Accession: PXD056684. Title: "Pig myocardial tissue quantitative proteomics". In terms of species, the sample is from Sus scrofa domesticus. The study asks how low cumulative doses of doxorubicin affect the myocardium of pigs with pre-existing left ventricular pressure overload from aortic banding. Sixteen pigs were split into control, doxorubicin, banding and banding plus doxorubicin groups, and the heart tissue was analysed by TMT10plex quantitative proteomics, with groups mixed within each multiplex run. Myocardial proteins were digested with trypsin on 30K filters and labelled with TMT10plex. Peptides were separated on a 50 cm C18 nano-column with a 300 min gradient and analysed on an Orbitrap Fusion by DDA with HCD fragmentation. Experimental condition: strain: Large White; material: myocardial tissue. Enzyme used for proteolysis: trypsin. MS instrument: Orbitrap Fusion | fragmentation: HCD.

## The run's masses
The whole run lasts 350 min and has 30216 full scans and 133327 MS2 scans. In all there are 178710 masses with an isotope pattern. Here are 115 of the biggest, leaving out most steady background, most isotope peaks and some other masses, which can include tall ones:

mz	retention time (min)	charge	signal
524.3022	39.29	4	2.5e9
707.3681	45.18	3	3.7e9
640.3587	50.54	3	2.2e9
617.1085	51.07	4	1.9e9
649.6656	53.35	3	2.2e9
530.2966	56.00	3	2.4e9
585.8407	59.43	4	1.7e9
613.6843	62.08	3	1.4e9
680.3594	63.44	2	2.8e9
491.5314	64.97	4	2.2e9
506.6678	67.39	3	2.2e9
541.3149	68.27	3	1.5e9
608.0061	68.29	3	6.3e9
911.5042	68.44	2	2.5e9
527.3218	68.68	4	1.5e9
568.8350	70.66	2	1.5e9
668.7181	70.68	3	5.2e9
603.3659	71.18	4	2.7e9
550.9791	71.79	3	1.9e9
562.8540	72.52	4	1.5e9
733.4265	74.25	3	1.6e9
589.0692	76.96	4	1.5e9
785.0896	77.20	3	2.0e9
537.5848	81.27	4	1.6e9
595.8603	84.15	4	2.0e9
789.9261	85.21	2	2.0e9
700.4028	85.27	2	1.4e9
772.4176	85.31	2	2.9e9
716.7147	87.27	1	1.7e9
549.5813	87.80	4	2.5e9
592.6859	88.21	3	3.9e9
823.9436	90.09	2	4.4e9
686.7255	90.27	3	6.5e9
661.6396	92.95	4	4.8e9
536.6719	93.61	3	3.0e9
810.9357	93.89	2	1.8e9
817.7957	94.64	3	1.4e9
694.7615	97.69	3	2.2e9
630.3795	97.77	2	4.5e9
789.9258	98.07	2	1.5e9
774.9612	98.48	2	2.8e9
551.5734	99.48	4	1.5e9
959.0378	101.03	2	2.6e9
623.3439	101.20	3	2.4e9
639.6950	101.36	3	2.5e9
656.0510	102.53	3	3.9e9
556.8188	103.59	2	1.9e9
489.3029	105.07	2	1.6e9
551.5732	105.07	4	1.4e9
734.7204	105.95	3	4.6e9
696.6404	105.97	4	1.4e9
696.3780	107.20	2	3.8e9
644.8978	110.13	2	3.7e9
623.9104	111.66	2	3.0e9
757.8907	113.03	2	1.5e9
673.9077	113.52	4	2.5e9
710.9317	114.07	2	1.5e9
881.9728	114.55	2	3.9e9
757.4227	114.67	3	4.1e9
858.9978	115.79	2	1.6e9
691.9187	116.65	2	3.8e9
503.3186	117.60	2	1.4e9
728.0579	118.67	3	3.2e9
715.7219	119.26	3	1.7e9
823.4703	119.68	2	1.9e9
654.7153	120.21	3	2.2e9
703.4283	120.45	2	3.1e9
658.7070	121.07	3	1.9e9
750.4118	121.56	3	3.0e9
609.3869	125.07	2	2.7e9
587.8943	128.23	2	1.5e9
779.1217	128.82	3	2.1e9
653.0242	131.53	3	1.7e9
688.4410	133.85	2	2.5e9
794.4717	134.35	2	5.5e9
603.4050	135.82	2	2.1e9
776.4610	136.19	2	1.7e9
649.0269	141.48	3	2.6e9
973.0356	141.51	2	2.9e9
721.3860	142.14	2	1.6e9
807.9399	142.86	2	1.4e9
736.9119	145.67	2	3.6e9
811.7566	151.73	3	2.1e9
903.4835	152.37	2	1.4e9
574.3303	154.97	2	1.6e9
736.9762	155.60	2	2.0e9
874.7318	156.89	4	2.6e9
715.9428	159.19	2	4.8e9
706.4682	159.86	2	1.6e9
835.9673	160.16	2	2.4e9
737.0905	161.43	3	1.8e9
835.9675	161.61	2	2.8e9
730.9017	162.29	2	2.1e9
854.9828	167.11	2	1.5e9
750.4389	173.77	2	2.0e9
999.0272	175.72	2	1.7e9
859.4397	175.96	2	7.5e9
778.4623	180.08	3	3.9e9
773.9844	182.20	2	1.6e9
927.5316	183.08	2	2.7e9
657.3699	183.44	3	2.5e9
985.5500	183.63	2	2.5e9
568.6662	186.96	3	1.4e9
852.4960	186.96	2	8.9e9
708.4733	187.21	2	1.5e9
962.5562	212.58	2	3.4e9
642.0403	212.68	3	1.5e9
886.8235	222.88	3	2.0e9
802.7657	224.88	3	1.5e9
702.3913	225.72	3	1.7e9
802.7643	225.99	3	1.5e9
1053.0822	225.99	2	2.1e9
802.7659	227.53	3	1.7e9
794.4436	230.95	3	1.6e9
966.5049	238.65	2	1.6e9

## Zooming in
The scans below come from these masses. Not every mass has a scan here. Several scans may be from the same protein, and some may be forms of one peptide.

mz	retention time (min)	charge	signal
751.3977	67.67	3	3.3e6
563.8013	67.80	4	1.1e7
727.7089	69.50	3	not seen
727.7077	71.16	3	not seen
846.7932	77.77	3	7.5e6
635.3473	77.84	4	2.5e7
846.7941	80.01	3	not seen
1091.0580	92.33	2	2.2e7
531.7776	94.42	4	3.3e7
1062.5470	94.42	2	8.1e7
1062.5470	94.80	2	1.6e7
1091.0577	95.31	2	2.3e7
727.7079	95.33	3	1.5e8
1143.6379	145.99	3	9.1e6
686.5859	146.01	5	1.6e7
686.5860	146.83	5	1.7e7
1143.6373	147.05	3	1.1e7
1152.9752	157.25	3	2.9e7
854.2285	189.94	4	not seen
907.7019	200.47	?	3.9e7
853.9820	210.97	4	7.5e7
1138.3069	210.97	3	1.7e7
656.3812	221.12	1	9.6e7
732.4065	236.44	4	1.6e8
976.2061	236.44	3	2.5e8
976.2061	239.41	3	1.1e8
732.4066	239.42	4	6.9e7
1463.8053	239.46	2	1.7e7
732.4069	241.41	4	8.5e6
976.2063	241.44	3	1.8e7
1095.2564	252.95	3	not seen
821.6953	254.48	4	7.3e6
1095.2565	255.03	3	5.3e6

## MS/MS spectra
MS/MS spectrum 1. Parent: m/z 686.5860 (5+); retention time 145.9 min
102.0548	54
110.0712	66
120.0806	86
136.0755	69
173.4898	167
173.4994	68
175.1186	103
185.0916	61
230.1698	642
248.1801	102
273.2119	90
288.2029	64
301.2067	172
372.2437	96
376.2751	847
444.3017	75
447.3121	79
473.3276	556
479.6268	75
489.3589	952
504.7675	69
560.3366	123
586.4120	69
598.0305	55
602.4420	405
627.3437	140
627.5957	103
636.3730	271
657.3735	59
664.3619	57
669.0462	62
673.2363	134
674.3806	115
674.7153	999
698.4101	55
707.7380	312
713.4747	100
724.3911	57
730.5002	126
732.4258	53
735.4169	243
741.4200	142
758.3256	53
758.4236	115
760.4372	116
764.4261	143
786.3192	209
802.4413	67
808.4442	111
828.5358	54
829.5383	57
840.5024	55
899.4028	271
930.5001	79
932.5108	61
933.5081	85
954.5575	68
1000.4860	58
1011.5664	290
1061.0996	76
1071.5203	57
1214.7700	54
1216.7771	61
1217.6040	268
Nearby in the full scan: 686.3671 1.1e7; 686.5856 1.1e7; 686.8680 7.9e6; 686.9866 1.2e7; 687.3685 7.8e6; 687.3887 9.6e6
Fragment annotation:
  376.2751 y1 +K(tmt)
  489.3589 y2 +I
  602.4420 y3 +I
  730.5002 y4 +Q
  479.6268 b6(3+)
  560.3366 b8(3+) +LE
  598.0305 b9(3+) +L
  636.3730 b10(3+) +D
  1011.5664 b11(2+) +D
  674.7153 b11(3+)
  1061.0996 b12(2+) +V
  707.7380 b12(3+)
  741.4200 b13(3+) +T
  808.4442 b15(3+) +SN
  713.4747 y4-NH3
  102.0548 imm. E
  120.0806 imm. F
  230.1698 intact tag
Plausible peptides: {"(tmt)-EK(tmt)SEFK(tmt)LELDDVTSNM(ox)EQIIK(tmt)": "99%"}

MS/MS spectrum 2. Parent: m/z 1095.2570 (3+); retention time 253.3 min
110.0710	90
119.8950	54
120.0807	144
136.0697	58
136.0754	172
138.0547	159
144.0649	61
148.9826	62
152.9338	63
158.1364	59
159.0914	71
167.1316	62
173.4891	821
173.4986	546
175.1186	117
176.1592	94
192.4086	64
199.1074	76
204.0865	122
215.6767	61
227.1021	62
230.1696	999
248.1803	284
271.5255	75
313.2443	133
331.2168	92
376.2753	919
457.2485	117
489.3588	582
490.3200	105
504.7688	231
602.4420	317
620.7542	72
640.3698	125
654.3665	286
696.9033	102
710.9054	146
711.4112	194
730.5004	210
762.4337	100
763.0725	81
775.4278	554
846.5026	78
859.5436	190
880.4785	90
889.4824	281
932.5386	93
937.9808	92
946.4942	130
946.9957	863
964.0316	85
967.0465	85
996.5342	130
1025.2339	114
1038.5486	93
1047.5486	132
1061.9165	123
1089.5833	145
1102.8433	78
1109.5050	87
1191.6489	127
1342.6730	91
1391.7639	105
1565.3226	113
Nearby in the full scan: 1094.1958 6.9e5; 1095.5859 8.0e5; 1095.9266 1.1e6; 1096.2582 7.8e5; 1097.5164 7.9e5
Against scan 1, the neutral mass is about 145.14 Da lighter. The peaks in common include that scan's y1, y2, y3 and y4.
Fragment annotation:
  376.2753 y1 +K(tmt)
  489.3588 y2 +I
  602.4420 y3 +I
  730.5004 y4 +Q
  859.5436 y5 +E
  1191.6489 y8 +SNM
  1391.7639 y10 +VT
  932.5386 b4
  654.3665 b6(2+) +FK(succ)
  710.9054 b7(2+) +L
  775.4278 b8(2+) +E
  889.4824 b10(2+) +LD
  946.9957 b11(2+) +D
  996.5342 b12(2+) +V
  880.4785 b10-H2O(2+)
  1038.5486 b13-NH3(2+)
  331.2168 a1
  1089.5833 precursor-NH3(3+)
  120.0807 imm. F
  230.1696 intact tag
  711.4112 b7(2+) iso1
Plausible peptides: {"(tmt)-EK(tmt)SEFK(succ)LELDDVTSNMEQIIK(tmt)": "80%"}

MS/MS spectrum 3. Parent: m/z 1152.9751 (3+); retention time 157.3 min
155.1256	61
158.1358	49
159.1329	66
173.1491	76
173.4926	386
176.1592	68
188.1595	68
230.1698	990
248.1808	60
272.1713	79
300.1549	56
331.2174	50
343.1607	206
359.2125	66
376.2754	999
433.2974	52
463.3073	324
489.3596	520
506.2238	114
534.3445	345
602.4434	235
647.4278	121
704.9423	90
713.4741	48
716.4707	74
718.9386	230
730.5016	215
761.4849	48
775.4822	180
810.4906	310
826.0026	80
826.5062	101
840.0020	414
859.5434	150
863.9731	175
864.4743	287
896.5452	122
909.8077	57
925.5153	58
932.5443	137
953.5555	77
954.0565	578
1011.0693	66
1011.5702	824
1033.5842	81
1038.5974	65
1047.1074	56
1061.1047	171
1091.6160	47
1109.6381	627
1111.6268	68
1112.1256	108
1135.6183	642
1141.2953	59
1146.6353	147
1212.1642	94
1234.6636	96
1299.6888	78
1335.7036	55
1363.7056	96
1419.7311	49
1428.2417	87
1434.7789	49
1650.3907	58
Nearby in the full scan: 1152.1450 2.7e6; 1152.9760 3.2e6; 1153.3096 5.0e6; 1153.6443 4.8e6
Fragment annotation: nothing assigned
Plausible peptides: no reliable match

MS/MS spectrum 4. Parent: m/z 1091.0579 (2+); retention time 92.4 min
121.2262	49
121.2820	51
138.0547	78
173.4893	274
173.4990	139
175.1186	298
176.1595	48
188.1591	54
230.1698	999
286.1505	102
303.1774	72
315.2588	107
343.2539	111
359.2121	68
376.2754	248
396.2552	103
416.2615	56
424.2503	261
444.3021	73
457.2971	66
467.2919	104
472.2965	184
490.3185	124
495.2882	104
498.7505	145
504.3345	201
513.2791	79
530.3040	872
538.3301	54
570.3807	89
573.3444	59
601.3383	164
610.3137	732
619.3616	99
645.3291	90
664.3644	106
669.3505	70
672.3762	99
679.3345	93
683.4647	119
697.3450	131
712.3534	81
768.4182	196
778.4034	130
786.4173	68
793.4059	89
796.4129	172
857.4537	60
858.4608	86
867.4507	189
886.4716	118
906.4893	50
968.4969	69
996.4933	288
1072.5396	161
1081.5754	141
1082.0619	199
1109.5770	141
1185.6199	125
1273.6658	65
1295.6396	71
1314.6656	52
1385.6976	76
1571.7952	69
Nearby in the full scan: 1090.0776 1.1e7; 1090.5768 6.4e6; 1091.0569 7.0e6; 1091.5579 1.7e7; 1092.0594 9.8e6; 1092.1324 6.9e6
Fragment annotation:
  175.1186 y1 +R
  303.1774 y2 +Q
  416.2615 y3 +L
  530.3040 y4 +N
  645.3291 y5 +D
  886.4716 y7 +QI
  1072.5396 y9 +GE
  1185.6199 y10 +L
  1314.6656 y11 +E
  1385.6976 y12 +A
  1571.7952 y14 +SV
  424.2503 b1 +(tmt)-H(cam)
  495.2882 b2 +A
  610.3137 b3 +D
  697.3450 b4 +S
  796.4129 b5 +V
  867.4507 b6 +A
  996.4933 b7 +E
  1109.5770 b8 +L
  1295.6396 b10 +GE
  712.3534 b11(2+) +Q
  286.1505 y2-NH3
  513.2791 y4-NH3
  679.3345 b4-H2O
  778.4034 b5-H2O
  396.2552 a1
  467.2919 a2
  669.3505 a4
  768.4182 a5
  968.4969 a7
  1081.5754 a8
  230.1698 intact tag
Plausible peptides: {"(tmt)-H(cam)ADSVAELGEQIDNLQR": "90%"}

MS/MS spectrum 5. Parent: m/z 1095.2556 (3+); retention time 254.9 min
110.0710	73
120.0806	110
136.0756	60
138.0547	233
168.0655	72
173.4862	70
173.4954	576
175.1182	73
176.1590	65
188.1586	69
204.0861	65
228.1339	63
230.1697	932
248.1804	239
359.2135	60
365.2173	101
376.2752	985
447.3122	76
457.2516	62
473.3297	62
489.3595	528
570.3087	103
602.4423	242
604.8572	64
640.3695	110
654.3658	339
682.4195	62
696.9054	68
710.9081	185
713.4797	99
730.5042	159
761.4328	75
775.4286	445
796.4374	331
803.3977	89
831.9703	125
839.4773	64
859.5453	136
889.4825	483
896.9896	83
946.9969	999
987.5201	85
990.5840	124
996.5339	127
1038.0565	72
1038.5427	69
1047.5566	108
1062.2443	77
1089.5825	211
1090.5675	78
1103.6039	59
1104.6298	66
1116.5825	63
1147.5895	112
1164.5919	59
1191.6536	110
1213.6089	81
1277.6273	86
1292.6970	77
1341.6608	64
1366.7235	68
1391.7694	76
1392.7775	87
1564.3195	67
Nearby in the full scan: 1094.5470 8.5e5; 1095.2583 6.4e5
Against scan 1, this peptide measures about 145.15 Da lighter. The peaks in common include that scan's y1, y2, y3 and y4.
Fragment annotation:
  376.2752 y1 +K(tmt)
  489.3595 y2 +I
  602.4423 y3 +I
  730.5042 y4 +Q
  859.5453 y5 +E
  990.5840 y6 +M
  1104.6298 y7 +N
  1191.6536 y8 +S
  1292.6970 y9 +T
  1391.7694 y10 +V
  359.2135 b1 +(tmt)-E
  803.3977 b4 +K(succ)SE
  654.3658 b6(2+) +FK(tmt)
  710.9081 b7(2+) +L
  775.4286 b8(2+) +E
  831.9703 b9(2+) +L
  889.4825 b10(2+) +D
  946.9969 b11(2+) +D
  996.5339 b12(2+) +V
  1090.5675 b14(2+) +TS
  1147.5895 b15(2+) +N
  1277.6273 b17(2+) +ME
  1341.6608 b18(2+) +Q
  713.4797 y4-NH3
  987.5201 b12-H2O(2+)
  1038.0565 b13-H2O(2+)
  1038.5427 b13-NH3(2+)
  1089.5825 precursor-NH3(3+)
  120.0806 imm. F
  230.1697 intact tag
  1392.7775 y10 iso1
Plausible peptides: {"(tmt)-EK(succ)SEFK(tmt)LELDDVTSNMEQIIK(tmt)": "80%"}

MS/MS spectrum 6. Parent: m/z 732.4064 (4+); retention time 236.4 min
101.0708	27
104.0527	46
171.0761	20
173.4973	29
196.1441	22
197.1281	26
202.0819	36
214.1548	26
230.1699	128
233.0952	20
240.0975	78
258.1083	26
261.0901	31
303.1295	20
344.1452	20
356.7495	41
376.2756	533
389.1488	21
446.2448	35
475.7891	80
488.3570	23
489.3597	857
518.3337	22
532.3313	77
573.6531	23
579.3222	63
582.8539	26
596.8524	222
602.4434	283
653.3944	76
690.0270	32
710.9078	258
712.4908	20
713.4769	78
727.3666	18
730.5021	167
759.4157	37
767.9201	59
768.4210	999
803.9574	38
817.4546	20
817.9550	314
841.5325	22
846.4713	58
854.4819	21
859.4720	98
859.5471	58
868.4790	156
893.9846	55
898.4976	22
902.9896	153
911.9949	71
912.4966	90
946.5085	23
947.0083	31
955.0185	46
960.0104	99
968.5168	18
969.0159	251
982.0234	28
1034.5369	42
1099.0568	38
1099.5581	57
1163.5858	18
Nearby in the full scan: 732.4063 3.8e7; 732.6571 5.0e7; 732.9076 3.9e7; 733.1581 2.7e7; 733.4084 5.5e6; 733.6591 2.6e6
Compared with scan 1, the neutral mass is about 502.30 Da lighter. Shared peaks include that scan's y1, y2, y3 and y4.
Fragment annotation:
  376.2756 y1 +K(tmt)
  489.3597 y2 +I
  602.4434 y3 +I
  730.5021 y4 +Q
  859.5471 y5 +E
  446.2448 b2 +(tmt)-SE
  475.7891 b4(2+) +FK(tmt)
  532.3313 b5(2+) +L
  596.8524 b6(2+) +E
  653.3944 b7(2+) +L
  710.9078 b8(2+) +D
  768.4210 b9(2+) +D
  817.9550 b10(2+) +V
  868.4790 b11(2+) +T
  911.9949 b12(2+) +S
  969.0159 b13(2+) +N
  1034.5369 b14(2+) +M
  1099.0568 b15(2+) +E
  712.4908 y4-H2O
  713.4769 y4-NH3
  841.5325 y5-H2O
  759.4157 b9-H2O(2+)
  859.4720 b11-H2O(2+)
  902.9896 b12-H2O(2+)
  960.0104 b13-H2O(2+)
  202.0819 internal SN
  233.0952 internal ME-CO
  240.0975 internal EQ-H2O
  258.1083 internal EQ
  261.0901 internal ME
  303.1295 internal TSN
  344.1452 internal LDD
  389.1488 internal MEQ
  101.0708 imm. Q
  104.0527 imm. M
  230.1699 intact tag
  912.4966 b12(2+) iso1
  1099.5581 b15(2+) iso1
Plausible peptides: {"(tmt)-SEFK(tmt)LELDDVTSNMEQIIK(tmt)": "99%"}

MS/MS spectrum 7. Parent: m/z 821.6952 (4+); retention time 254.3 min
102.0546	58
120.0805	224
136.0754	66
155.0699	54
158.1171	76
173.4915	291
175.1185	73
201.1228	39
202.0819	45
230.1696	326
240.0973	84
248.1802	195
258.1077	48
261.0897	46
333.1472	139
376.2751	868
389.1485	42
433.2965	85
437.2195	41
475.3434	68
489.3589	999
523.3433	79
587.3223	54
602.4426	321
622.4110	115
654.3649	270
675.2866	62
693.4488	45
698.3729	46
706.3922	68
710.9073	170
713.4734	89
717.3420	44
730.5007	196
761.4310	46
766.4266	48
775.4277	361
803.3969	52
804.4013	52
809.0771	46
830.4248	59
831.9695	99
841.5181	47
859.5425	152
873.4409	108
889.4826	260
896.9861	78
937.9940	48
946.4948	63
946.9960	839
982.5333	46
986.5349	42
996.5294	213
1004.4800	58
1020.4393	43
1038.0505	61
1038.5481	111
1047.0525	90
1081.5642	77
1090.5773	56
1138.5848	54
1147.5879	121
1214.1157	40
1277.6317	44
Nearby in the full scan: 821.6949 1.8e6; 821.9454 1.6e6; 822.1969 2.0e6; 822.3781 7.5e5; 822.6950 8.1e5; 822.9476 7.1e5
Compared with scan 1, the neutral mass is about 145.14 Da lighter. Recurring here: that scan's y1, y2, y3 and y4.
Fragment annotation:
  376.2751 y1 +K(tmt)
  489.3589 y2 +I
  602.4426 y3 +I
  730.5007 y4 +Q
  859.5425 y5 +E
  587.3223 b2 +(tmt)-EK(succ)
  803.3969 b4 +SE
  654.3649 b6(2+) +FK(tmt)
  710.9073 b7(2+) +L
  775.4277 b8(2+) +E
  831.9695 b9(2+) +L
  889.4826 b10(2+) +D
  946.9960 b11(2+) +D
  996.5294 b12(2+) +V
  1047.0525 b13(2+) +T
  698.3729 b13(3+)
  1090.5773 b14(2+) +S
  1147.5879 b15(2+) +N
  809.0771 b16(3+) +M
  1277.6317 b17(2+) +E
  713.4734 y4-NH3
  766.4266 b8-H2O(2+)
  937.9940 b11-H2O(2+)
  1038.0505 b13-H2O(2+)
  1038.5481 b13-NH3(2+)
  1081.5642 b14-H2O(2+)
  1138.5848 b15-H2O(2+)
  201.1228 internal VT
  202.0819 internal SN
  240.0973 internal EQ-H2O
  258.1077 internal EQ
  261.0897 internal ME
  389.1485 internal MEQ
  102.0546 imm. E
  120.0805 imm. F
  230.1696 intact tag
  804.4013 b4 iso1
Plausible peptides: {"(tmt)-EK(succ)SEFK(tmt)LELDDVTSNMEQIIK(tmt)": "80%"}

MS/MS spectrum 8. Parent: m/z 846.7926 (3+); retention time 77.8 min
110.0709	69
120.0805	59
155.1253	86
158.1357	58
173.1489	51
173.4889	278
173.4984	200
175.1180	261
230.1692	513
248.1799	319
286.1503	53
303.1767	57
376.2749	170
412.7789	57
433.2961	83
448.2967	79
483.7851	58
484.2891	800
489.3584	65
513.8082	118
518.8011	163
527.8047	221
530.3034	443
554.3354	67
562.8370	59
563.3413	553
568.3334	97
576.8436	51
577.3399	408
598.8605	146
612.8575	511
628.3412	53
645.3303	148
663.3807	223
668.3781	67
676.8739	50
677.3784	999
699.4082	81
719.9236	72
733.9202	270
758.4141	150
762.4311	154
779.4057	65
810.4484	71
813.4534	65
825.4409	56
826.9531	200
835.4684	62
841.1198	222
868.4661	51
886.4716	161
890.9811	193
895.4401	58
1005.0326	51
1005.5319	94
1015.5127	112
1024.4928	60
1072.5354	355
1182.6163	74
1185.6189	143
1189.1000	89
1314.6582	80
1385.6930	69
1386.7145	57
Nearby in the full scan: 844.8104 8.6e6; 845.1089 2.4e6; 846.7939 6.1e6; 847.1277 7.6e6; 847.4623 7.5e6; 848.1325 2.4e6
Against scan 4, the neutral mass is about 357.25 Da heavier. The peaks in common include scan 4's y2, y4, y5, y7, y9, y10, y11 and y12. Shifted by that mass, divided by the ion's charge: that scan's b11(2+) to 890.9811 (b12(2+) here).
Fragment annotation:
  175.1180 y1 +R
  303.1767 y2 +Q
  530.3034 y4 +NL
  645.3303 y5 +D
  758.4141 y6 +I
  886.4716 y7 +Q
  1015.5127 y8 +E
  1072.5354 y9 +G
  1185.6189 y10 +L
  1314.6582 y11 +E
  1385.6930 y12 +A
  484.2891 b4(2+)
  527.8047 b5(2+) +S
  577.3399 b6(2+) +V
  612.8575 b7(2+) +A
  677.3784 b8(2+) +E
  733.9202 b9(2+) +L
  762.4311 b10(2+) +G
  826.9531 b11(2+) +E
  890.9811 b12(2+) +Q
  1005.0326 b14(2+) +ID
  286.1503 y2-NH3
  868.4661 y7-H2O
  518.8011 b5-H2O(2+)
  568.3334 b6-H2O(2+)
  668.3781 b8-H2O(2+)
  841.1198 precursor-NH3(3+)
  110.0709 imm. H
  230.1692 intact tag
  1005.5319 b14(2+) iso1
Plausible peptides: {"(tmt)-K(tmt)H(cam)ADSVAELGEQIDNLQR": "70%"}

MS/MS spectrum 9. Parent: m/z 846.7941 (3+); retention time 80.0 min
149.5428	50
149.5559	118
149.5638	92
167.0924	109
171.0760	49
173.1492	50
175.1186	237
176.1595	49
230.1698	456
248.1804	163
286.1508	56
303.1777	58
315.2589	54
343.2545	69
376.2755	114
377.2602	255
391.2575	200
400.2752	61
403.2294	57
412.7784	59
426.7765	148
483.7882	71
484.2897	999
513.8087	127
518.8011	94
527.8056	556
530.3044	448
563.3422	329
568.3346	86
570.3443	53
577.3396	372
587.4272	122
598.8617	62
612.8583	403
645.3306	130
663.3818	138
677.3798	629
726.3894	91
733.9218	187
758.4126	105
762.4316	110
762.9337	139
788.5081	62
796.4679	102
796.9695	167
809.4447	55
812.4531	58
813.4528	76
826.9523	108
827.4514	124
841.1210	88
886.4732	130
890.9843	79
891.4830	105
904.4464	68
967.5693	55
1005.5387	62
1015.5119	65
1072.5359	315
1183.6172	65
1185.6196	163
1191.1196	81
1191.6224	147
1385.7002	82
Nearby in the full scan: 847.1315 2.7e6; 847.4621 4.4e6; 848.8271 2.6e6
Against scan 4, the neutral mass is about 357.26 Da heavier. Recurring here: that scan's y1, y2, y4, y5, y7, y9, y10 and y12. Shifted by that mass, divided by the ion's charge: scan 4's b3 to 967.5693 (b4 here), b11(2+) to 890.9843 (b12(2+) here).
Fragment annotation:
  175.1186 y1 +R
  303.1777 y2 +Q
  530.3044 y4 +NL
  645.3306 y5 +D
  758.4126 y6 +I
  886.4732 y7 +Q
  1015.5119 y8 +E
  1072.5359 y9 +G
  1185.6196 y10 +L
  1385.7002 y12 +AE
  587.4272 b1 +(tmt)-K(tmt)
  391.2575 b2(2+) +H(cam)
  426.7765 b3(2+) +A
  967.5693 b4 +D
  484.2897 b4(2+)
  527.8056 b5(2+) +S
  577.3396 b6(2+) +V
  612.8583 b7(2+) +A
  677.3798 b8(2+) +E
  733.9218 b9(2+) +L
  762.4316 b10(2+) +G
  826.9523 b11(2+) +E
  890.9843 b12(2+) +Q
  286.1508 y2-NH3
  518.8011 b5-H2O(2+)
  568.3346 b6-H2O(2+)
  841.1210 precursor-NH3(3+)
  230.1698 intact tag
  762.9337 b10(2+) iso1
  827.4514 b11(2+) iso1
  891.4830 b12(2+) iso1
Plausible peptides: {"(tmt)-K(tmt)H(cam)ADSVAELGEQIDNLQR": "90%"}

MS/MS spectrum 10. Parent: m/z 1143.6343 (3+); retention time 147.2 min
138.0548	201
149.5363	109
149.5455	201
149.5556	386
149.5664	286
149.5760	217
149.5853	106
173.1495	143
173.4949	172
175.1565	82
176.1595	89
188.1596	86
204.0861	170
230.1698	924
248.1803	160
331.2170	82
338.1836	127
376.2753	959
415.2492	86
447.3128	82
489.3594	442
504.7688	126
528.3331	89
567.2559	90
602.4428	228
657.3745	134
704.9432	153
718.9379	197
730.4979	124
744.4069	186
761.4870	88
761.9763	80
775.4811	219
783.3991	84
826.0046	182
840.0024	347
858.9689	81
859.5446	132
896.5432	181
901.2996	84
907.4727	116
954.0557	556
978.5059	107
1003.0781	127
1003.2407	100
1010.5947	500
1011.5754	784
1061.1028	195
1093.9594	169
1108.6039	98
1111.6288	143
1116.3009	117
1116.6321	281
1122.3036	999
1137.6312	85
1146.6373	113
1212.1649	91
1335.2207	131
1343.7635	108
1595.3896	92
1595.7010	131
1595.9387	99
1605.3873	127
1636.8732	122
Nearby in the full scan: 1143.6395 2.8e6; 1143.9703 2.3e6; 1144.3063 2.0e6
Same neutral mass as scan 1, at another charge. Recurring here: that scan's b11(2+), b12(2+), y1, y2, y3 and y4.
Fragment annotation:
  376.2753 y1 +K(tmt)
  489.3594 y2 +I
  602.4428 y3 +I
  730.4979 y4 +Q
  859.5446 y5 +E
  718.9379 b6(2+)
  775.4811 b7(2+) +L
  840.0024 b8(2+) +E
  896.5432 b9(2+) +L
  954.0557 b10(2+) +D
  1011.5754 b11(2+) +D
  1061.1028 b12(2+) +V
  1111.6288 b13(2+) +T
  1212.1649 b15(2+) +SN
  1343.7635 y10-CH4SO
  1146.6373 b14-NH3(2+)
  331.2170 a1
  1122.3036 precursor-CH4SO(3+)
  1137.6312 precursor-H2O(3+)
  230.1698 intact tag
Plausible peptides: {"(tmt)-EK(tmt)SEFK(tmt)LELDDVTSNM(ox)EQIIK(tmt)": "99%"}

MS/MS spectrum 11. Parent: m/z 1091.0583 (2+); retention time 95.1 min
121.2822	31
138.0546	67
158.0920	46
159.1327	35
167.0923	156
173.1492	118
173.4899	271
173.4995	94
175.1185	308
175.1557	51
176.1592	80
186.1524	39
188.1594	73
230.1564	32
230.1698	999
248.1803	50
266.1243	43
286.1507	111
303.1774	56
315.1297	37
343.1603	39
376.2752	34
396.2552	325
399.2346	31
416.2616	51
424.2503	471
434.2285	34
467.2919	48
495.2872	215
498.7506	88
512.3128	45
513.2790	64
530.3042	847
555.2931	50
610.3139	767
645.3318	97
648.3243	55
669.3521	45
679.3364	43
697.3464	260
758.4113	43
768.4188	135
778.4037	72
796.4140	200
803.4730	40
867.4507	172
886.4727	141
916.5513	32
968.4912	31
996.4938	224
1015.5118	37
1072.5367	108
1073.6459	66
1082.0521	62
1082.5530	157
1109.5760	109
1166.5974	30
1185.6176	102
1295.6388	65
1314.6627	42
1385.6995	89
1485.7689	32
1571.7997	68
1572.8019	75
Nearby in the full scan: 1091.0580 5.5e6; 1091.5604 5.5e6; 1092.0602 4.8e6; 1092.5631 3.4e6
Same precursor as scan 4, but 3 min later. The peaks in common include that scan's y4, y5, y7, y9, y10, y11, y12 and y14.
Fragment annotation:
  175.1185 y1 +R
  303.1774 y2 +Q
  416.2616 y3 +L
  530.3042 y4 +N
  645.3318 y5 +D
  758.4113 y6 +I
  886.4727 y7 +Q
  1015.5118 y8 +E
  1072.5367 y9 +G
  1185.6176 y10 +L
  1314.6627 y11 +E
  1385.6995 y12 +A
  1571.7997 y14 +SV
  424.2503 b1 +(tmt)-H(cam)
  495.2872 b2 +A
  610.3139 b3 +D
  697.3464 b4 +S
  796.4140 b5 +V
  867.4507 b6 +A
  996.4938 b7 +E
  1109.5760 b8 +L
  555.2931 b8(2+)
  1166.5974 b9 +G
  1295.6388 b10 +E
  648.3243 b10(2+)
  158.0920 y1-NH3
  286.1507 y2-NH3
  399.2346 y3-NH3
  513.2790 y4-NH3
  679.3364 b4-H2O
  778.4037 b5-H2O
  396.2552 a1
  467.2919 a2
  669.3521 a4
  768.4188 a5
  1082.0521 precursor-H2O(2+)
  1082.5530 precursor-NH3(2+)
  315.1297 internal GEQ
  343.1603 internal IDN
  230.1698 intact tag
  1572.8019 y14 iso1
Plausible peptides: {"(tmt)-H(cam)ADSVAELGEQIDNLQR": "90%"}

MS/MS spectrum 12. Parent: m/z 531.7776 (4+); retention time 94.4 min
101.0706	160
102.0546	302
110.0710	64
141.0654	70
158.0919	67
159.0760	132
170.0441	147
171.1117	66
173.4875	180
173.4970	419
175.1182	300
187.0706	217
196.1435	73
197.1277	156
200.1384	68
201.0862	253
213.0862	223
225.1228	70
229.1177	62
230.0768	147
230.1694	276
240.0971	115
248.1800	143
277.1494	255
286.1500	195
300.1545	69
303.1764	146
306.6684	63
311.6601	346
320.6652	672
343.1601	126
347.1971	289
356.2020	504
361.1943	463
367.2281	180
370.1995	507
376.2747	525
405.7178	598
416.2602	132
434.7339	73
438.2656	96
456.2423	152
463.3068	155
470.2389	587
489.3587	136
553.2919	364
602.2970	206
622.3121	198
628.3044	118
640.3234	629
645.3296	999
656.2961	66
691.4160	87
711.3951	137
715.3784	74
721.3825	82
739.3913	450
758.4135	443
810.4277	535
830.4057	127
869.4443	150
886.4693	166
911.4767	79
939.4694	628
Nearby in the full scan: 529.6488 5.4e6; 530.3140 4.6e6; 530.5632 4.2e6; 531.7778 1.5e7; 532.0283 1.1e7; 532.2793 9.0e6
Compared with scan 4, the neutral mass is about 57.02 Da lighter. Recurring here: that scan's y1, y2, y3, y5 and y7. Moved by the same mass: scan 4's b1 to 367.2281, b2 to 438.2656, b3 to 553.2919, b4 to 640.3234, b5 to 739.3913.
Fragment annotation:
  175.1182 y1 +R
  303.1764 y2 +Q
  416.2602 y3 +L
  645.3296 y5 +DN
  758.4135 y6 +I
  886.4693 y7 +Q
  367.2281 b1 +(tmt)-H
  438.2656 b2 +A
  553.2919 b3 +D
  277.1494 b3(2+)
  640.3234 b4 +S
  320.6652 b4(2+)
  739.3913 b5 +V
  370.1995 b5(2+)
  810.4277 b6 +A
  405.7178 b6(2+)
  939.4694 b7 +E
  470.2389 b7(2+)
  158.0919 y1-NH3
  286.1500 y2-NH3
  628.3044 y5-NH3
  869.4443 y7-NH3
  434.7339 y7-H2O(2+)
  622.3121 b4-H2O
  311.6601 b4-H2O(2+)
  721.3825 b5-H2O
  361.1943 b5-H2O(2+)
  711.3951 a5
  911.4767 a7
  159.0760 internal AD-CO
  171.1117 internal VA
  187.0706 internal AD
  201.0862 internal AE
  229.1177 internal ID
  230.0768 internal DN
  300.1545 internal VAE
  343.1601 internal IDN
  456.2423 internal IDNL
  101.0706 imm. Q
  102.0546 imm. E
  110.0710 imm. H
  230.1694 intact tag
Plausible peptides: {"(tmt)-HADSVAELGEQIDNLQR": "99%"}

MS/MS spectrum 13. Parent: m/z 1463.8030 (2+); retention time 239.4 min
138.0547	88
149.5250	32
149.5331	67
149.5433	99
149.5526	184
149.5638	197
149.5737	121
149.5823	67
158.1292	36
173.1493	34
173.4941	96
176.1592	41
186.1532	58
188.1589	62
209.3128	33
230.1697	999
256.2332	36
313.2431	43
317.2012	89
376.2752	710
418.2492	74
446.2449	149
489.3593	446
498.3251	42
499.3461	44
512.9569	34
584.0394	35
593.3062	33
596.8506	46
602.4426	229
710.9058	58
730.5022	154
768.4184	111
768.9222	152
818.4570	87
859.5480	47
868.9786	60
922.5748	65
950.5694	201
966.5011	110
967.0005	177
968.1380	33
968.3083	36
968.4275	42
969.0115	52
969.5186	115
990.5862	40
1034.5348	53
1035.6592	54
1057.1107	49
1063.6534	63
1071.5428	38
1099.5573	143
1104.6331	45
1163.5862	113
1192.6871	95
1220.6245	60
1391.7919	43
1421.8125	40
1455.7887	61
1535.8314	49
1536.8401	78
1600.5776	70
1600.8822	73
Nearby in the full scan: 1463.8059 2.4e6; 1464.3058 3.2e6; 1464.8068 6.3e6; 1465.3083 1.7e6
Same neutral mass as scan 6, at another charge, but 3 min later. Recurring here: that scan's b9(2+), b13(2+), b14(2+), y1, y2, y3, y4 and y5.
Fragment annotation:
  376.2752 y1 +K(tmt)
  489.3593 y2 +I
  602.4426 y3 +I
  730.5022 y4 +Q
  859.5480 y5 +E
  990.5862 y6 +M
  1104.6331 y7 +N
  317.2012 b1 +(tmt)-S
  446.2449 b2 +E
  593.3062 b3 +F
  950.5694 b4 +K(tmt)
  1063.6534 b5 +L
  1192.6871 b6 +E
  1535.8314 b9 +LDD
  768.4184 b9(2+)
  969.0115 b13(2+)
  1034.5348 b14(2+) +M
  418.2492 a2
  922.5748 a4
  1035.6592 a5
  230.1697 intact tag
  768.9222 b9(2+) iso1
  969.5186 b13(2+) iso1
  1536.8401 b9 iso1
Plausible peptides: {"(tmt)-SEFK(tmt)LELDDVTSNMEQIIK(tmt)": "99%"}

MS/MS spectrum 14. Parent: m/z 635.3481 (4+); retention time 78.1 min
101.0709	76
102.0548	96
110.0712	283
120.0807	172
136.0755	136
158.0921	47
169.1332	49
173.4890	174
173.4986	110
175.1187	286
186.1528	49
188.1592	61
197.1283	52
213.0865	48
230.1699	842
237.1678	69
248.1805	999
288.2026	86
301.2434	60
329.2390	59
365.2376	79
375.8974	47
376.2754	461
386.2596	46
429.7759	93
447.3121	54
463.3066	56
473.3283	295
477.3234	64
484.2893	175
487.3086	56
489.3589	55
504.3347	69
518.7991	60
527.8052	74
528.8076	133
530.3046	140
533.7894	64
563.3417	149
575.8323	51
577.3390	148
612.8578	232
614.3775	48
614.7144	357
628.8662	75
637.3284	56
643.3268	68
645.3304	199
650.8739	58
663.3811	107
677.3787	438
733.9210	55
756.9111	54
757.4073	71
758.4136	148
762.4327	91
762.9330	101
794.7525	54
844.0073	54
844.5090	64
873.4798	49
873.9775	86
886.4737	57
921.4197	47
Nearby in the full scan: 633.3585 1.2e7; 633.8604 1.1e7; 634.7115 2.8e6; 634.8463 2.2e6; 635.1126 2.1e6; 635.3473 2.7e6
Same neutral mass as scan 9, at another charge, but 2 min earlier. The peaks in common include scan 9's b8(2+), b9(2+), b10(2+), y1, y4, y5, y6 and y7.
Fragment annotation:
  175.1187 y1 +R
  530.3046 y4 +NLQ
  645.3304 y5 +D
  758.4136 y6 +I
  886.4737 y7 +Q
  484.2893 b4(2+)
  527.8052 b5(2+) +S
  577.3390 b6(2+) +V
  612.8578 b7(2+) +A
  677.3787 b8(2+) +E
  733.9210 b9(2+) +L
  762.4327 b10(2+) +G
  158.0921 y1-NH3
  518.7991 b5-H2O(2+)
  101.0709 imm. Q
  102.0548 imm. E
  110.0712 imm. H
  230.1699 intact tag
  762.9330 b10(2+) iso1
Plausible peptides: {"(tmt)-K(tmt)H(cam)ADSVAELGEQIDNLQR": "70%"}

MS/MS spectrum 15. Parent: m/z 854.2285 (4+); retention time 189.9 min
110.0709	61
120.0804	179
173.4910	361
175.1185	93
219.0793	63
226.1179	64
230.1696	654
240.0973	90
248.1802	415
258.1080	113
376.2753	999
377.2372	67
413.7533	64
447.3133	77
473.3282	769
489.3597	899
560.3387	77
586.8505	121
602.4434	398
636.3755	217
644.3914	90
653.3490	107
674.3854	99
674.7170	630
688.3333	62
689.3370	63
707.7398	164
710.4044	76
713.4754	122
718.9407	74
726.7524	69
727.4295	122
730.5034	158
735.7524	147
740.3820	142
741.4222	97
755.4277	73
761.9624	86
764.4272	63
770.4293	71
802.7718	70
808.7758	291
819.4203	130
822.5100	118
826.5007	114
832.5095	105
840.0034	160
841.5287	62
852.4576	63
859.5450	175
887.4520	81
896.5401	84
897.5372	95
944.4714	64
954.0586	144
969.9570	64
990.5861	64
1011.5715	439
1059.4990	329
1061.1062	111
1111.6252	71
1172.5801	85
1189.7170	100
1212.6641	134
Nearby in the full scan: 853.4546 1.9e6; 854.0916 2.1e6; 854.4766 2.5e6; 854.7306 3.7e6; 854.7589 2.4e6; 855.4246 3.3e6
Relative to scan 10, the neutral mass is about 15.00 Da lighter. Shared peaks include that scan's b11(2+), b12(2+), b13(2+), y1, y2, y3, y4 and y5.
Fragment annotation:
  376.2753 y1 +K(tmt)
  489.3597 y2 +I
  602.4434 y3 +I
  730.5034 y4 +Q
  859.5450 y5 +E
  990.5861 y6 +M
  718.9407 b6(2+)
  840.0034 b8(2+) +LE
  560.3387 b8(3+)
  896.5401 b9(2+) +L
  954.0586 b10(2+) +D
  636.3755 b10(3+)
  1011.5715 b11(2+) +D
  674.7170 b11(3+)
  1061.1062 b12(2+) +V
  707.7398 b12(3+)
  1111.6252 b13(2+) +T
  741.4222 b13(3+)
  770.4293 b14(3+) +S
  1212.6641 b15(2+) +N(deam)
  808.7758 b15(3+)
  852.4576 b16(3+) +M
  713.4754 y4-NH3
  841.5287 y5-H2O
  240.0973 internal EQ-H2O
  258.1080 internal EQ
  120.0804 imm. F
  230.1696 intact tag
Plausible peptides: {"(tmt)-EK(tmt)SEFK(tmt)LELDDVTSN(deam)MEQIIK(tmt)": "90%", "(tmt)-EK(tmt)SEFK(tmt)LELDDVTSNMEQIIK(tmt) picked at isotope +1": "5%"}
The 1 Da shift has two readings: isotope or deamidation.

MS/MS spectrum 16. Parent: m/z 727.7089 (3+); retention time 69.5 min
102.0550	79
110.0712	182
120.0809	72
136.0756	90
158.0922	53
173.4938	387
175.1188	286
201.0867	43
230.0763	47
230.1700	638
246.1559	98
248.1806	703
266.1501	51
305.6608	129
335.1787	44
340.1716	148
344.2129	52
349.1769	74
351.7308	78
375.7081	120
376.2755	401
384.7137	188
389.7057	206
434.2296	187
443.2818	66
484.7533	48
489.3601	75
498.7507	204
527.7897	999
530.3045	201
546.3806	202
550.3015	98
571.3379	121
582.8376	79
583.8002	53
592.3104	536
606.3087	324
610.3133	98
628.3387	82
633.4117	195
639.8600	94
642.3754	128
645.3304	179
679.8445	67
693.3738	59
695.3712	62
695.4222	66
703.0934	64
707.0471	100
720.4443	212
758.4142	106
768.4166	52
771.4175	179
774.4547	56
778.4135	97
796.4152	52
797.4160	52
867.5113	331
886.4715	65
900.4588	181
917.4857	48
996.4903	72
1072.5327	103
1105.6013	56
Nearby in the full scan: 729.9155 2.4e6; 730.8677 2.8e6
Same neutral mass as scan 11, in a different charge state, but 26 min earlier. Shared peaks include scan 11's b5, b7, y1, y4, y5, y6, y7 and y9.
Fragment annotation:
  175.1188 y1 +R
  530.3045 y4 +NLQ
  645.3304 y5 +D
  758.4142 y6 +I
  886.4715 y7 +Q
  1072.5327 y9 +GE
  610.3133 b3 +(tmt)-H(cam)AD
  305.6608 b3(2+)
  349.1769 b4(2+) +S
  796.4152 b5 +V
  434.2296 b6(2+) +A
  996.4903 b7 +E
  498.7507 b7(2+)
  583.8002 b9(2+) +LG
  158.0922 y1-NH3
  340.1716 b4-H2O(2+)
  389.7057 b5-H2O(2+)
  768.4166 a5
  102.0550 imm. E
  110.0712 imm. H
  230.1700 intact tag
  797.4160 b5 iso1
Plausible peptides: {"(tmt)-H(cam)ADSVAELGEQIDNLQR": "70%"}

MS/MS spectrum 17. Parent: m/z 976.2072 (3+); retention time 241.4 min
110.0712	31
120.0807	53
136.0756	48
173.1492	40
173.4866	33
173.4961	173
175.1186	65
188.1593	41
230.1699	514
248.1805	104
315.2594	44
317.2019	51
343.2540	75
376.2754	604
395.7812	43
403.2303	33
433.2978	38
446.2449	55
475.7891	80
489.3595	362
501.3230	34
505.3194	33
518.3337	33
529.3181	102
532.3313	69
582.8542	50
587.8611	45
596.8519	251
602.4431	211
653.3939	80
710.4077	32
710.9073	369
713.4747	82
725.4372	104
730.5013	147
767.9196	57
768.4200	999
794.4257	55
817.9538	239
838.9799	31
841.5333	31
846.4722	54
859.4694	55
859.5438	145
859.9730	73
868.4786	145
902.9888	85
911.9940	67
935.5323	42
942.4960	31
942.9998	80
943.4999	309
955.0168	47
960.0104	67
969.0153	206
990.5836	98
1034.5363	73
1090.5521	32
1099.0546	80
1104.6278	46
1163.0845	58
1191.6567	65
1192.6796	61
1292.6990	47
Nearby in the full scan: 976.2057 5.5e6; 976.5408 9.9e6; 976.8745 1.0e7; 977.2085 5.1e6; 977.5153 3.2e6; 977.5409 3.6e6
The same neutral mass as scan 6, at another charge, but 5 min later. Recurring here: scan 6's b13(2+), b14(2+), b15(2+), y1, y2, y3, y4 and y5.
Fragment annotation:
  376.2754 y1 +K(tmt)
  489.3595 y2 +I
  602.4431 y3 +I
  730.5013 y4 +Q
  859.5438 y5 +E
  990.5836 y6 +M
  1104.6278 y7 +N
  1191.6567 y8 +S
  1292.6990 y9 +T
  317.2019 b1 +(tmt)-S
  446.2449 b2 +E
  475.7891 b4(2+) +FK(tmt)
  532.3313 b5(2+) +L
  596.8519 b6(2+) +E
  653.3939 b7(2+) +L
  710.9073 b8(2+) +D
  768.4200 b9(2+) +D
  817.9538 b10(2+) +V
  868.4786 b11(2+) +T
  911.9940 b12(2+) +S
  969.0153 b13(2+) +N
  1034.5363 b14(2+) +M
  1099.0546 b15(2+) +E
  1163.0845 b16(2+) +Q
  713.4747 y4-NH3
  841.5333 y5-H2O
  859.4694 b11-H2O(2+)
  859.9730 b11-NH3(2+)
  902.9888 b12-H2O(2+)
  960.0104 b13-H2O(2+)
  1090.5521 b15-NH3(2+)
  120.0807 imm. F
  230.1699 intact tag
Plausible peptides: {"(tmt)-SEFK(tmt)LELDDVTSNMEQIIK(tmt)": "99%"}

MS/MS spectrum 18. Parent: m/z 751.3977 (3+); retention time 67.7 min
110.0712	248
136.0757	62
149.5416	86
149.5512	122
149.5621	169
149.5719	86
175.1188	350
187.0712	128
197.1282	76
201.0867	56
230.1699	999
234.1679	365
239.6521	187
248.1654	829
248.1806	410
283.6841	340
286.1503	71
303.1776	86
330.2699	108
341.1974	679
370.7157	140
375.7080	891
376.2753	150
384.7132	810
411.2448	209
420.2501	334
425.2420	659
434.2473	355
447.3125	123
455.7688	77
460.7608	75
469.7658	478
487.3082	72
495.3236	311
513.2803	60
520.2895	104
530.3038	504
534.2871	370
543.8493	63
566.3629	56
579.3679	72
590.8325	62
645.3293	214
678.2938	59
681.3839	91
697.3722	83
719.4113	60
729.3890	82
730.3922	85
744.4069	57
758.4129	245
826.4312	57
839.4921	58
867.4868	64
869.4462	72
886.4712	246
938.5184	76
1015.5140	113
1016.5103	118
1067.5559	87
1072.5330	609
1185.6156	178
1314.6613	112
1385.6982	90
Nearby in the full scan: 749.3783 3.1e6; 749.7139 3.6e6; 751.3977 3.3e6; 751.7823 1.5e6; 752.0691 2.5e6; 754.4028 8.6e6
Against scan 9, the neutral mass is about 286.19 Da lighter. Recurring here: that scan's y4, y5, y6, y7, y8, y9, y10 and y12. Moved by the same mass, divided by the ion's charge: that scan's b2(2+) to 248.1654, b3(2+) to 283.6841, b4 to 681.3839, b4(2+) to 341.1974, b5(2+) to 384.7132.
Fragment annotation:
  175.1188 y1 +R
  303.1776 y2 +Q
  530.3038 y4 +NL
  645.3293 y5 +D
  758.4129 y6 +I
  886.4712 y7 +Q
  1015.5140 y8 +E
  1072.5330 y9 +G
  1185.6156 y10 +L
  1314.6613 y11 +E
  1385.6982 y12 +A
  495.3236 b2 +(tmt)-KH
  248.1654 b2(2+)
  566.3629 b3 +A
  283.6841 b3(2+)
  681.3839 b4 +D
  341.1974 b4(2+)
  384.7132 b5(2+) +S
  867.4868 b6 +V
  434.2473 b6(2+)
  938.5184 b7 +A
  469.7658 b7(2+)
  534.2871 b8(2+) +E
  590.8325 b9(2+) +L
  286.1503 y2-NH3
  513.2803 y4-NH3
  869.4462 y7-NH3
  239.6521 b2-NH3(2+)
  375.7080 b5-H2O(2+)
  425.2420 b6-H2O(2+)
  460.7608 b7-H2O(2+)
  330.2699 a1
  839.4921 a6
  187.0712 internal AD
  201.0867 internal AE
  110.0712 imm. H
  230.1699 intact tag
  1016.5103 y8 iso1
Plausible peptides: {"(tmt)-KHADSVAELGEQIDNLQR": "95%"}

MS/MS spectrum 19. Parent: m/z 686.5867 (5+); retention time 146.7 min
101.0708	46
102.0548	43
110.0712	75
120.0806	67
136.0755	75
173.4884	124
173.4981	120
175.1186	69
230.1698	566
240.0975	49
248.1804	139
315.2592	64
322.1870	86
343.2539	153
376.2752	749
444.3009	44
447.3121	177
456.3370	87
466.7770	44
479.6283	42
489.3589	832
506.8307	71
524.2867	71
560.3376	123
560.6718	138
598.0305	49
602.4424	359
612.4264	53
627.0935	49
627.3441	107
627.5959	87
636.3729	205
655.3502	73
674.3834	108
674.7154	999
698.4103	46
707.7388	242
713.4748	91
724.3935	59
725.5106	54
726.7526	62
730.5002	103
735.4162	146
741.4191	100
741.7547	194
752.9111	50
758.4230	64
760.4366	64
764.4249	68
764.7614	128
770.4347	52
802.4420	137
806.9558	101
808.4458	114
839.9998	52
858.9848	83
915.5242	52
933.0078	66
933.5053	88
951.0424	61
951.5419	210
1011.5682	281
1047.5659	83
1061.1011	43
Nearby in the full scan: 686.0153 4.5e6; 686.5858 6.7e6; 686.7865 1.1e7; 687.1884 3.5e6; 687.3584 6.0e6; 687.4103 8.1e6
The same precursor as scan 1. The peaks in common include scan 1's b12(2+), b12(3+), b13(3+), b15(3+), y1, y2, y3 and y4.
Fragment annotation:
  376.2752 y1 +K(tmt)
  489.3589 y2 +I
  602.4424 y3 +I
  730.5002 y4 +Q
  466.7770 b4(2+)
  479.6283 b6(3+) +FK(tmt)
  839.9998 b8(2+) +LE
  560.3376 b8(3+)
  598.0305 b9(3+) +L
  636.3729 b10(3+) +D
  1011.5682 b11(2+) +D
  674.7154 b11(3+)
  1061.1011 b12(2+) +V
  707.7388 b12(3+)
  741.4191 b13(3+) +T
  770.4347 b14(3+) +S
  808.4458 b15(3+) +N
  713.4748 y4-NH3
  915.5242 b4-NH3
  101.0708 imm. Q
  102.0548 imm. E
  120.0806 imm. F
  230.1698 intact tag
  560.6718 b8(3+) iso1
  741.7547 b13(3+) iso1
Plausible peptides: {"(tmt)-EK(tmt)SEFK(tmt)LELDDVTSNM(ox)EQIIK(tmt)": "99%"}

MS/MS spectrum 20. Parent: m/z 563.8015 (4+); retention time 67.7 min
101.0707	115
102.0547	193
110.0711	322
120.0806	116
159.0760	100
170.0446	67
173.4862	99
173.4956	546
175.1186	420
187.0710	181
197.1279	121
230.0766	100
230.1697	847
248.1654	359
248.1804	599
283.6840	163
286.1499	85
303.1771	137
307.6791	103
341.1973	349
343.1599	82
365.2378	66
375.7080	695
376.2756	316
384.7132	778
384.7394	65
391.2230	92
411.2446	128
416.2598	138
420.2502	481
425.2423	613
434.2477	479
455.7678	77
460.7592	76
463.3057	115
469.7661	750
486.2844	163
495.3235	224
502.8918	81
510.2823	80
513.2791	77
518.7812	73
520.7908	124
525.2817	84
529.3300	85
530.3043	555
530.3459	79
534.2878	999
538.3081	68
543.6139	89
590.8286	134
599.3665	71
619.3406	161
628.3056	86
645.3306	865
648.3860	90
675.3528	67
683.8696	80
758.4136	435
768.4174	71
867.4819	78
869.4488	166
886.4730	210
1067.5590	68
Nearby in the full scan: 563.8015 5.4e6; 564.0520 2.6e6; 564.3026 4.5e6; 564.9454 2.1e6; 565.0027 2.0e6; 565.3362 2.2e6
Same neutral mass as scan 18, in a different charge state and at about the same time. Recurring here: that scan's b8(2+), b9(2+), y1, y2, y4, y5, y6 and y7.
Fragment annotation:
  175.1186 y1 +R
  303.1771 y2 +Q
  416.2598 y3 +L
  530.3043 y4 +N
  645.3306 y5 +D
  758.4136 y6 +I
  886.4730 y7 +Q
  495.3235 b2 +(tmt)-KH
  248.1654 b2(2+)
  283.6840 b3(2+) +A
  341.1973 b4(2+) +D
  768.4174 b5 +S
  384.7132 b5(2+)
  867.4819 b6 +V
  434.2477 b6(2+)
  469.7661 b7(2+) +A
  1067.5590 b8 +E
  534.2878 b8(2+)
  590.8286 b9(2+) +L
  619.3406 b10(2+) +G
  286.1499 y2-NH3
  513.2791 y4-NH3
  628.3056 y5-NH3
  869.4488 y7-NH3
  375.7080 b5-H2O(2+)
  425.2423 b6-H2O(2+)
  460.7592 b7-H2O(2+)
  525.2817 b8-H2O(2+)
  675.3528 b11-NH3(2+)
  159.0760 internal AD-CO
  187.0710 internal AD
  230.0766 internal DN
  343.1599 internal IDN
  101.0707 imm. Q
  102.0547 imm. E
  110.0711 imm. H
  230.1697 intact tag
Plausible peptides: {"(tmt)-KHADSVAELGEQIDNLQR": "55%", "K(tmt)HADSVAELGEQIDNLQR": "45%"}
The doubt is over which residue is modified.

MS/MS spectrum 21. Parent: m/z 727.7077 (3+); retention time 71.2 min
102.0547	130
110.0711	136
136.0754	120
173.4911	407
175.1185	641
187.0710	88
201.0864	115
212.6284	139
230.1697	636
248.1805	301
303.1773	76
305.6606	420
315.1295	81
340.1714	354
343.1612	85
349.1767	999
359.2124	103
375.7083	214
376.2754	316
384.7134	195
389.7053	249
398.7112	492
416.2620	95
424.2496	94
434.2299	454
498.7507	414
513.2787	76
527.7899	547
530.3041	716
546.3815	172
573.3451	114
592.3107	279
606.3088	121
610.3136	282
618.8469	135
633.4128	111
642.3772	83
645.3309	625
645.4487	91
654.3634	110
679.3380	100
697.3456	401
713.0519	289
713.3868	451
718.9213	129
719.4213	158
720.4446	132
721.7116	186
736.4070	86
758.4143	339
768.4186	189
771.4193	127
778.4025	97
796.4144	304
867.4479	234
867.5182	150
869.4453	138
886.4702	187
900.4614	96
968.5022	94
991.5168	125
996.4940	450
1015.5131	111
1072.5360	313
Same neutral mass as scan 4, at another charge, but 21 min earlier. Shared peaks include scan 4's b7, y1, y2, y3, y4, y5, y7 and y9.
Fragment annotation:
  175.1185 y1 +R
  303.1773 y2 +Q
  416.2620 y3 +L
  530.3041 y4 +N
  645.3309 y5 +D
  758.4143 y6 +I
  886.4702 y7 +Q
  1015.5131 y8 +E
  1072.5360 y9 +G
  424.2496 b1 +(tmt)-H(cam)
  212.6284 b1(2+)
  610.3136 b3 +AD
  305.6606 b3(2+)
  697.3456 b4 +S
  349.1767 b4(2+)
  796.4144 b5 +V
  398.7112 b5(2+)
  867.4479 b6 +A
  434.2299 b6(2+)
  996.4940 b7 +E
  498.7507 b7(2+)
  513.2787 y4-NH3
  869.4453 y7-NH3
  679.3380 b4-H2O
  340.1714 b4-H2O(2+)
  778.4025 b5-H2O
  389.7053 b5-H2O(2+)
  768.4186 a5
  968.5022 a7
  187.0710 internal AD
  201.0864 internal AE
  315.1295 internal GEQ
  343.1612 internal IDN
  102.0547 imm. E
  110.0711 imm. H
  230.1697 intact tag
Plausible peptides: {"(tmt)-H(cam)ADSVAELGEQIDNLQR": "90%"}

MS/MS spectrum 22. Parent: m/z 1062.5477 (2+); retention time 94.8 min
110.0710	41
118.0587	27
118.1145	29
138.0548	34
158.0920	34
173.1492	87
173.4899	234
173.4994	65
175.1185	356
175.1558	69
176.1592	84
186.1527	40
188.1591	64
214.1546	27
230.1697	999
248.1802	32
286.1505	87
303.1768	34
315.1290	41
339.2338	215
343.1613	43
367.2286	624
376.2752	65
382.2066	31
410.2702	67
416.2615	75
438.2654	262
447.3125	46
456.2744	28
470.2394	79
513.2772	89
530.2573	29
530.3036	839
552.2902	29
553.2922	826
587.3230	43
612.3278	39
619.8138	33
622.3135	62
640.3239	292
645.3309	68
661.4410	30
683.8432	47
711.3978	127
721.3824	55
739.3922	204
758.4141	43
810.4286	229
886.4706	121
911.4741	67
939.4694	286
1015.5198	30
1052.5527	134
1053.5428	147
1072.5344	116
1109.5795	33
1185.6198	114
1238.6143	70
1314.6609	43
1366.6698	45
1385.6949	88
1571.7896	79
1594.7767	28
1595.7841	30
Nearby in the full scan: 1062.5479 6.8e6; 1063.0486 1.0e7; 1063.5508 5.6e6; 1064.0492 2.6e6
The same neutral mass as scan 12, at another charge and at about the same time. Recurring here: that scan's b6, b7, y1, y2, y3, y5, y6 and y7.
Fragment annotation:
  175.1185 y1 +R
  303.1768 y2 +Q
  416.2615 y3 +L
  530.3036 y4 +N
  645.3309 y5 +D
  758.4141 y6 +I
  886.4706 y7 +Q
  1015.5198 y8 +E
  1072.5344 y9 +G
  1185.6198 y10 +L
  1314.6609 y11 +E
  1385.6949 y12 +A
  1571.7896 y14 +SV
  367.2286 b1 +(tmt)-H
  438.2654 b2 +A
  553.2922 b3 +D
  640.3239 b4 +S
  739.3922 b5 +V
  810.4286 b6 +A
  939.4694 b7 +E
  1052.5527 b8 +L
  1109.5795 b9 +G
  1238.6143 b10 +E
  619.8138 b10(2+)
  1366.6698 b11 +Q
  683.8432 b11(2+)
  1594.7767 b13 +ID
  158.0920 y1-NH3
  286.1505 y2-NH3
  513.2772 y4-NH3
  622.3135 b4-H2O
  721.3824 b5-H2O
  339.2338 a1
  410.2702 a2
  612.3278 a4
  711.3978 a5
  911.4741 a7
  1053.5428 precursor-H2O(2+)
  315.1290 internal GEQ
  343.1613 internal IDN
  110.0710 imm. H
  230.1697 intact tag
  1595.7841 b13 iso1
Plausible peptides: {"(tmt)-HADSVAELGEQIDNLQR": "99%"}

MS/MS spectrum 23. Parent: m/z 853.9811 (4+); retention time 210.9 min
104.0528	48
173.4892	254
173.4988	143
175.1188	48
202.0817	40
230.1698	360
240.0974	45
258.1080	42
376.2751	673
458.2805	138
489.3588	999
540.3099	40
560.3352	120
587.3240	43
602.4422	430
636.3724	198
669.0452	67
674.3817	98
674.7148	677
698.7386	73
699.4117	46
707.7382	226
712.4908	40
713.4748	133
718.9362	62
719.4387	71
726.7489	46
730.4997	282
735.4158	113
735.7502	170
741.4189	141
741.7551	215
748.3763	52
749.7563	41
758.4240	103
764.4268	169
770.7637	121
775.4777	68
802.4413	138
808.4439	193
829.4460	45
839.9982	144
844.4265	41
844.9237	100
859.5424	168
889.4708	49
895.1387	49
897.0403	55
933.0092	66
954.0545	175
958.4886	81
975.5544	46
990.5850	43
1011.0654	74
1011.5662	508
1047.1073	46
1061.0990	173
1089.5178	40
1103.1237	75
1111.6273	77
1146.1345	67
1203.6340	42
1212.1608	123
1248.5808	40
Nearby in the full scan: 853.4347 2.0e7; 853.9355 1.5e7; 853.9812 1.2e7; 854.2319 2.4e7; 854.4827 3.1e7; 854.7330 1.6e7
Against scan 15, the neutral mass is about 0.99 Da lighter. Recurring here: that scan's b13(2+), b13(3+), y1, y2, y3, y4, y5 and y6. Moved by the same mass, divided by the ion's charge: scan 15's b15(2+) to 1212.1608, b15(3+) to 808.4439.
Fragment annotation:
  376.2751 y1 +K(tmt)
  489.3588 y2 +I
  602.4422 y3 +I
  730.4997 y4 +Q
  859.5424 y5 +E
  990.5850 y6 +M
  764.4268 y20(4+)
  540.3099 b5(2+)
  718.9362 b6(2+) +K(tmt)
  775.4777 b7(2+) +L
  839.9982 b8(2+) +E
  560.3352 b8(3+)
  954.0545 b10(2+) +LD
  636.3724 b10(3+)
  1011.5662 b11(2+) +D
  674.7148 b11(3+)
  1061.0990 b12(2+) +V
  707.7382 b12(3+)
  1111.6273 b13(2+) +T
  741.4189 b13(3+)
  1212.1608 b15(2+) +SN
  808.4439 b15(3+)
  895.1387 b17(3+) +ME
  712.4908 y4-H2O
  713.4748 y4-NH3
  587.3240 y8-H2O(2+)
  1146.1345 b14-H2O(2+)
  202.0817 internal SN
  240.0974 internal EQ-H2O
  258.1080 internal EQ
  104.0528 imm. M
  230.1698 intact tag
  719.4387 b6(2+) iso1
  741.7551 b13(3+) iso1
Plausible peptides: {"(tmt)-EK(tmt)SEFK(tmt)LELDDVTSNMEQIIK(tmt)": "99%"}

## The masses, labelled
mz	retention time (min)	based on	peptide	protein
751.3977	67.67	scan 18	(tmt)-KHADSVAELGEQIDNLQR	MYH7 (or a close relative)
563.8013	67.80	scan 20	(tmt)-KHADSVAELGEQIDNLQR (site uncertain)	MYH7 (or a close relative)
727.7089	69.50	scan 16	(tmt)-H(cam)ADSVAELGEQIDNLQR (uncertain)	MYH7 (or a close relative), if the peptide is right
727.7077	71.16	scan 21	(tmt)-H(cam)ADSVAELGEQIDNLQR	MYH7 (or a close relative)
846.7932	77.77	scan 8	(tmt)-K(tmt)H(cam)ADSVAELGEQIDNLQR (uncertain)	MYH7 (or a close relative), if the peptide is right
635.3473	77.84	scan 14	(tmt)-K(tmt)H(cam)ADSVAELGEQIDNLQR (uncertain)	MYH7 (or a close relative), if the peptide is right
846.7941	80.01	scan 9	(tmt)-K(tmt)H(cam)ADSVAELGEQIDNLQR	MYH7 (or a close relative)
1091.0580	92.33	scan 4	(tmt)-H(cam)ADSVAELGEQIDNLQR	MYH7 (or a close relative)
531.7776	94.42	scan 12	(tmt)-HADSVAELGEQIDNLQR	MYH7 (or a close relative)
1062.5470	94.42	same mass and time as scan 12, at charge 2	(tmt)-HADSVAELGEQIDNLQR	MYH7 (or a close relative)
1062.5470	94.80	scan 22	(tmt)-HADSVAELGEQIDNLQR	MYH7 (or a close relative)
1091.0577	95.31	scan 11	(tmt)-H(cam)ADSVAELGEQIDNLQR	MYH7 (or a close relative)
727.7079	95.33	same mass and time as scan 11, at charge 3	(tmt)-H(cam)ADSVAELGEQIDNLQR	MYH7 (or a close relative)
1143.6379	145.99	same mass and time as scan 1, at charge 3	(tmt)-EK(tmt)SEFK(tmt)LELDDVTSNM(ox)EQIIK(tmt)	MYH7
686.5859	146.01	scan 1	(tmt)-EK(tmt)SEFK(tmt)LELDDVTSNM(ox)EQIIK(tmt)	MYH7
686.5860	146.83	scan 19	(tmt)-EK(tmt)SEFK(tmt)LELDDVTSNM(ox)EQIIK(tmt)	MYH7
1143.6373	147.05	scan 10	(tmt)-EK(tmt)SEFK(tmt)LELDDVTSNM(ox)EQIIK(tmt)	MYH7
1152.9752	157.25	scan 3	unknown	-
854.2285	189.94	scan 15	(tmt)-EK(tmt)SEFK(tmt)LELDDVTSN(deam)MEQIIK(tmt)	MYH7
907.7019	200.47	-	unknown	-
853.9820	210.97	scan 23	(tmt)-EK(tmt)SEFK(tmt)LELDDVTSNMEQIIK(tmt)	MYH7
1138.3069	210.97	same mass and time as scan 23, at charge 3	(tmt)-EK(tmt)SEFK(tmt)LELDDVTSNMEQIIK(tmt)	MYH7
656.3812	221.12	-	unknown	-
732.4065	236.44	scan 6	(tmt)-SEFK(tmt)LELDDVTSNMEQIIK(tmt)	MYH7
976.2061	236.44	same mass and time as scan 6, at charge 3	(tmt)-SEFK(tmt)LELDDVTSNMEQIIK(tmt)	MYH7
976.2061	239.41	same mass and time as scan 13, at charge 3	(tmt)-SEFK(tmt)LELDDVTSNMEQIIK(tmt)	MYH7
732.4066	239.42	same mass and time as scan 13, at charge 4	(tmt)-SEFK(tmt)LELDDVTSNMEQIIK(tmt)	MYH7
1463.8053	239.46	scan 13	(tmt)-SEFK(tmt)LELDDVTSNMEQIIK(tmt)	MYH7
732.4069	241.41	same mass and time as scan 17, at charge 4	(tmt)-SEFK(tmt)LELDDVTSNMEQIIK(tmt)	MYH7
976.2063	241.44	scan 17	(tmt)-SEFK(tmt)LELDDVTSNMEQIIK(tmt)	MYH7
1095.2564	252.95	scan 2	(tmt)-EK(tmt)SEFK(succ)LELDDVTSNMEQIIK(tmt) (uncertain)	MYH7, if the peptide is right
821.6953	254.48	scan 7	(tmt)-EK(succ)SEFK(tmt)LELDDVTSNMEQIIK(tmt) (uncertain)	MYH7, if the peptide is right
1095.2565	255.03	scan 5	(tmt)-EK(succ)SEFK(tmt)LELDDVTSNMEQIIK(tmt) (uncertain)	MYH7, if the peptide is right

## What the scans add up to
- Scans 1, 4, 6, 9, 10, 11, 12, 13, 15, 17, 18, 19, 20, 21, 22 and 23: 4 peptides of Myosin-7 (MYH7, P79293). These scans cover residues 1195-1212 and 1220-1240 of its 1935 residues. 2 of the peptides could also come from a close relative. Scans 2, 5, 7, 8, 14 and 16 may belong here too.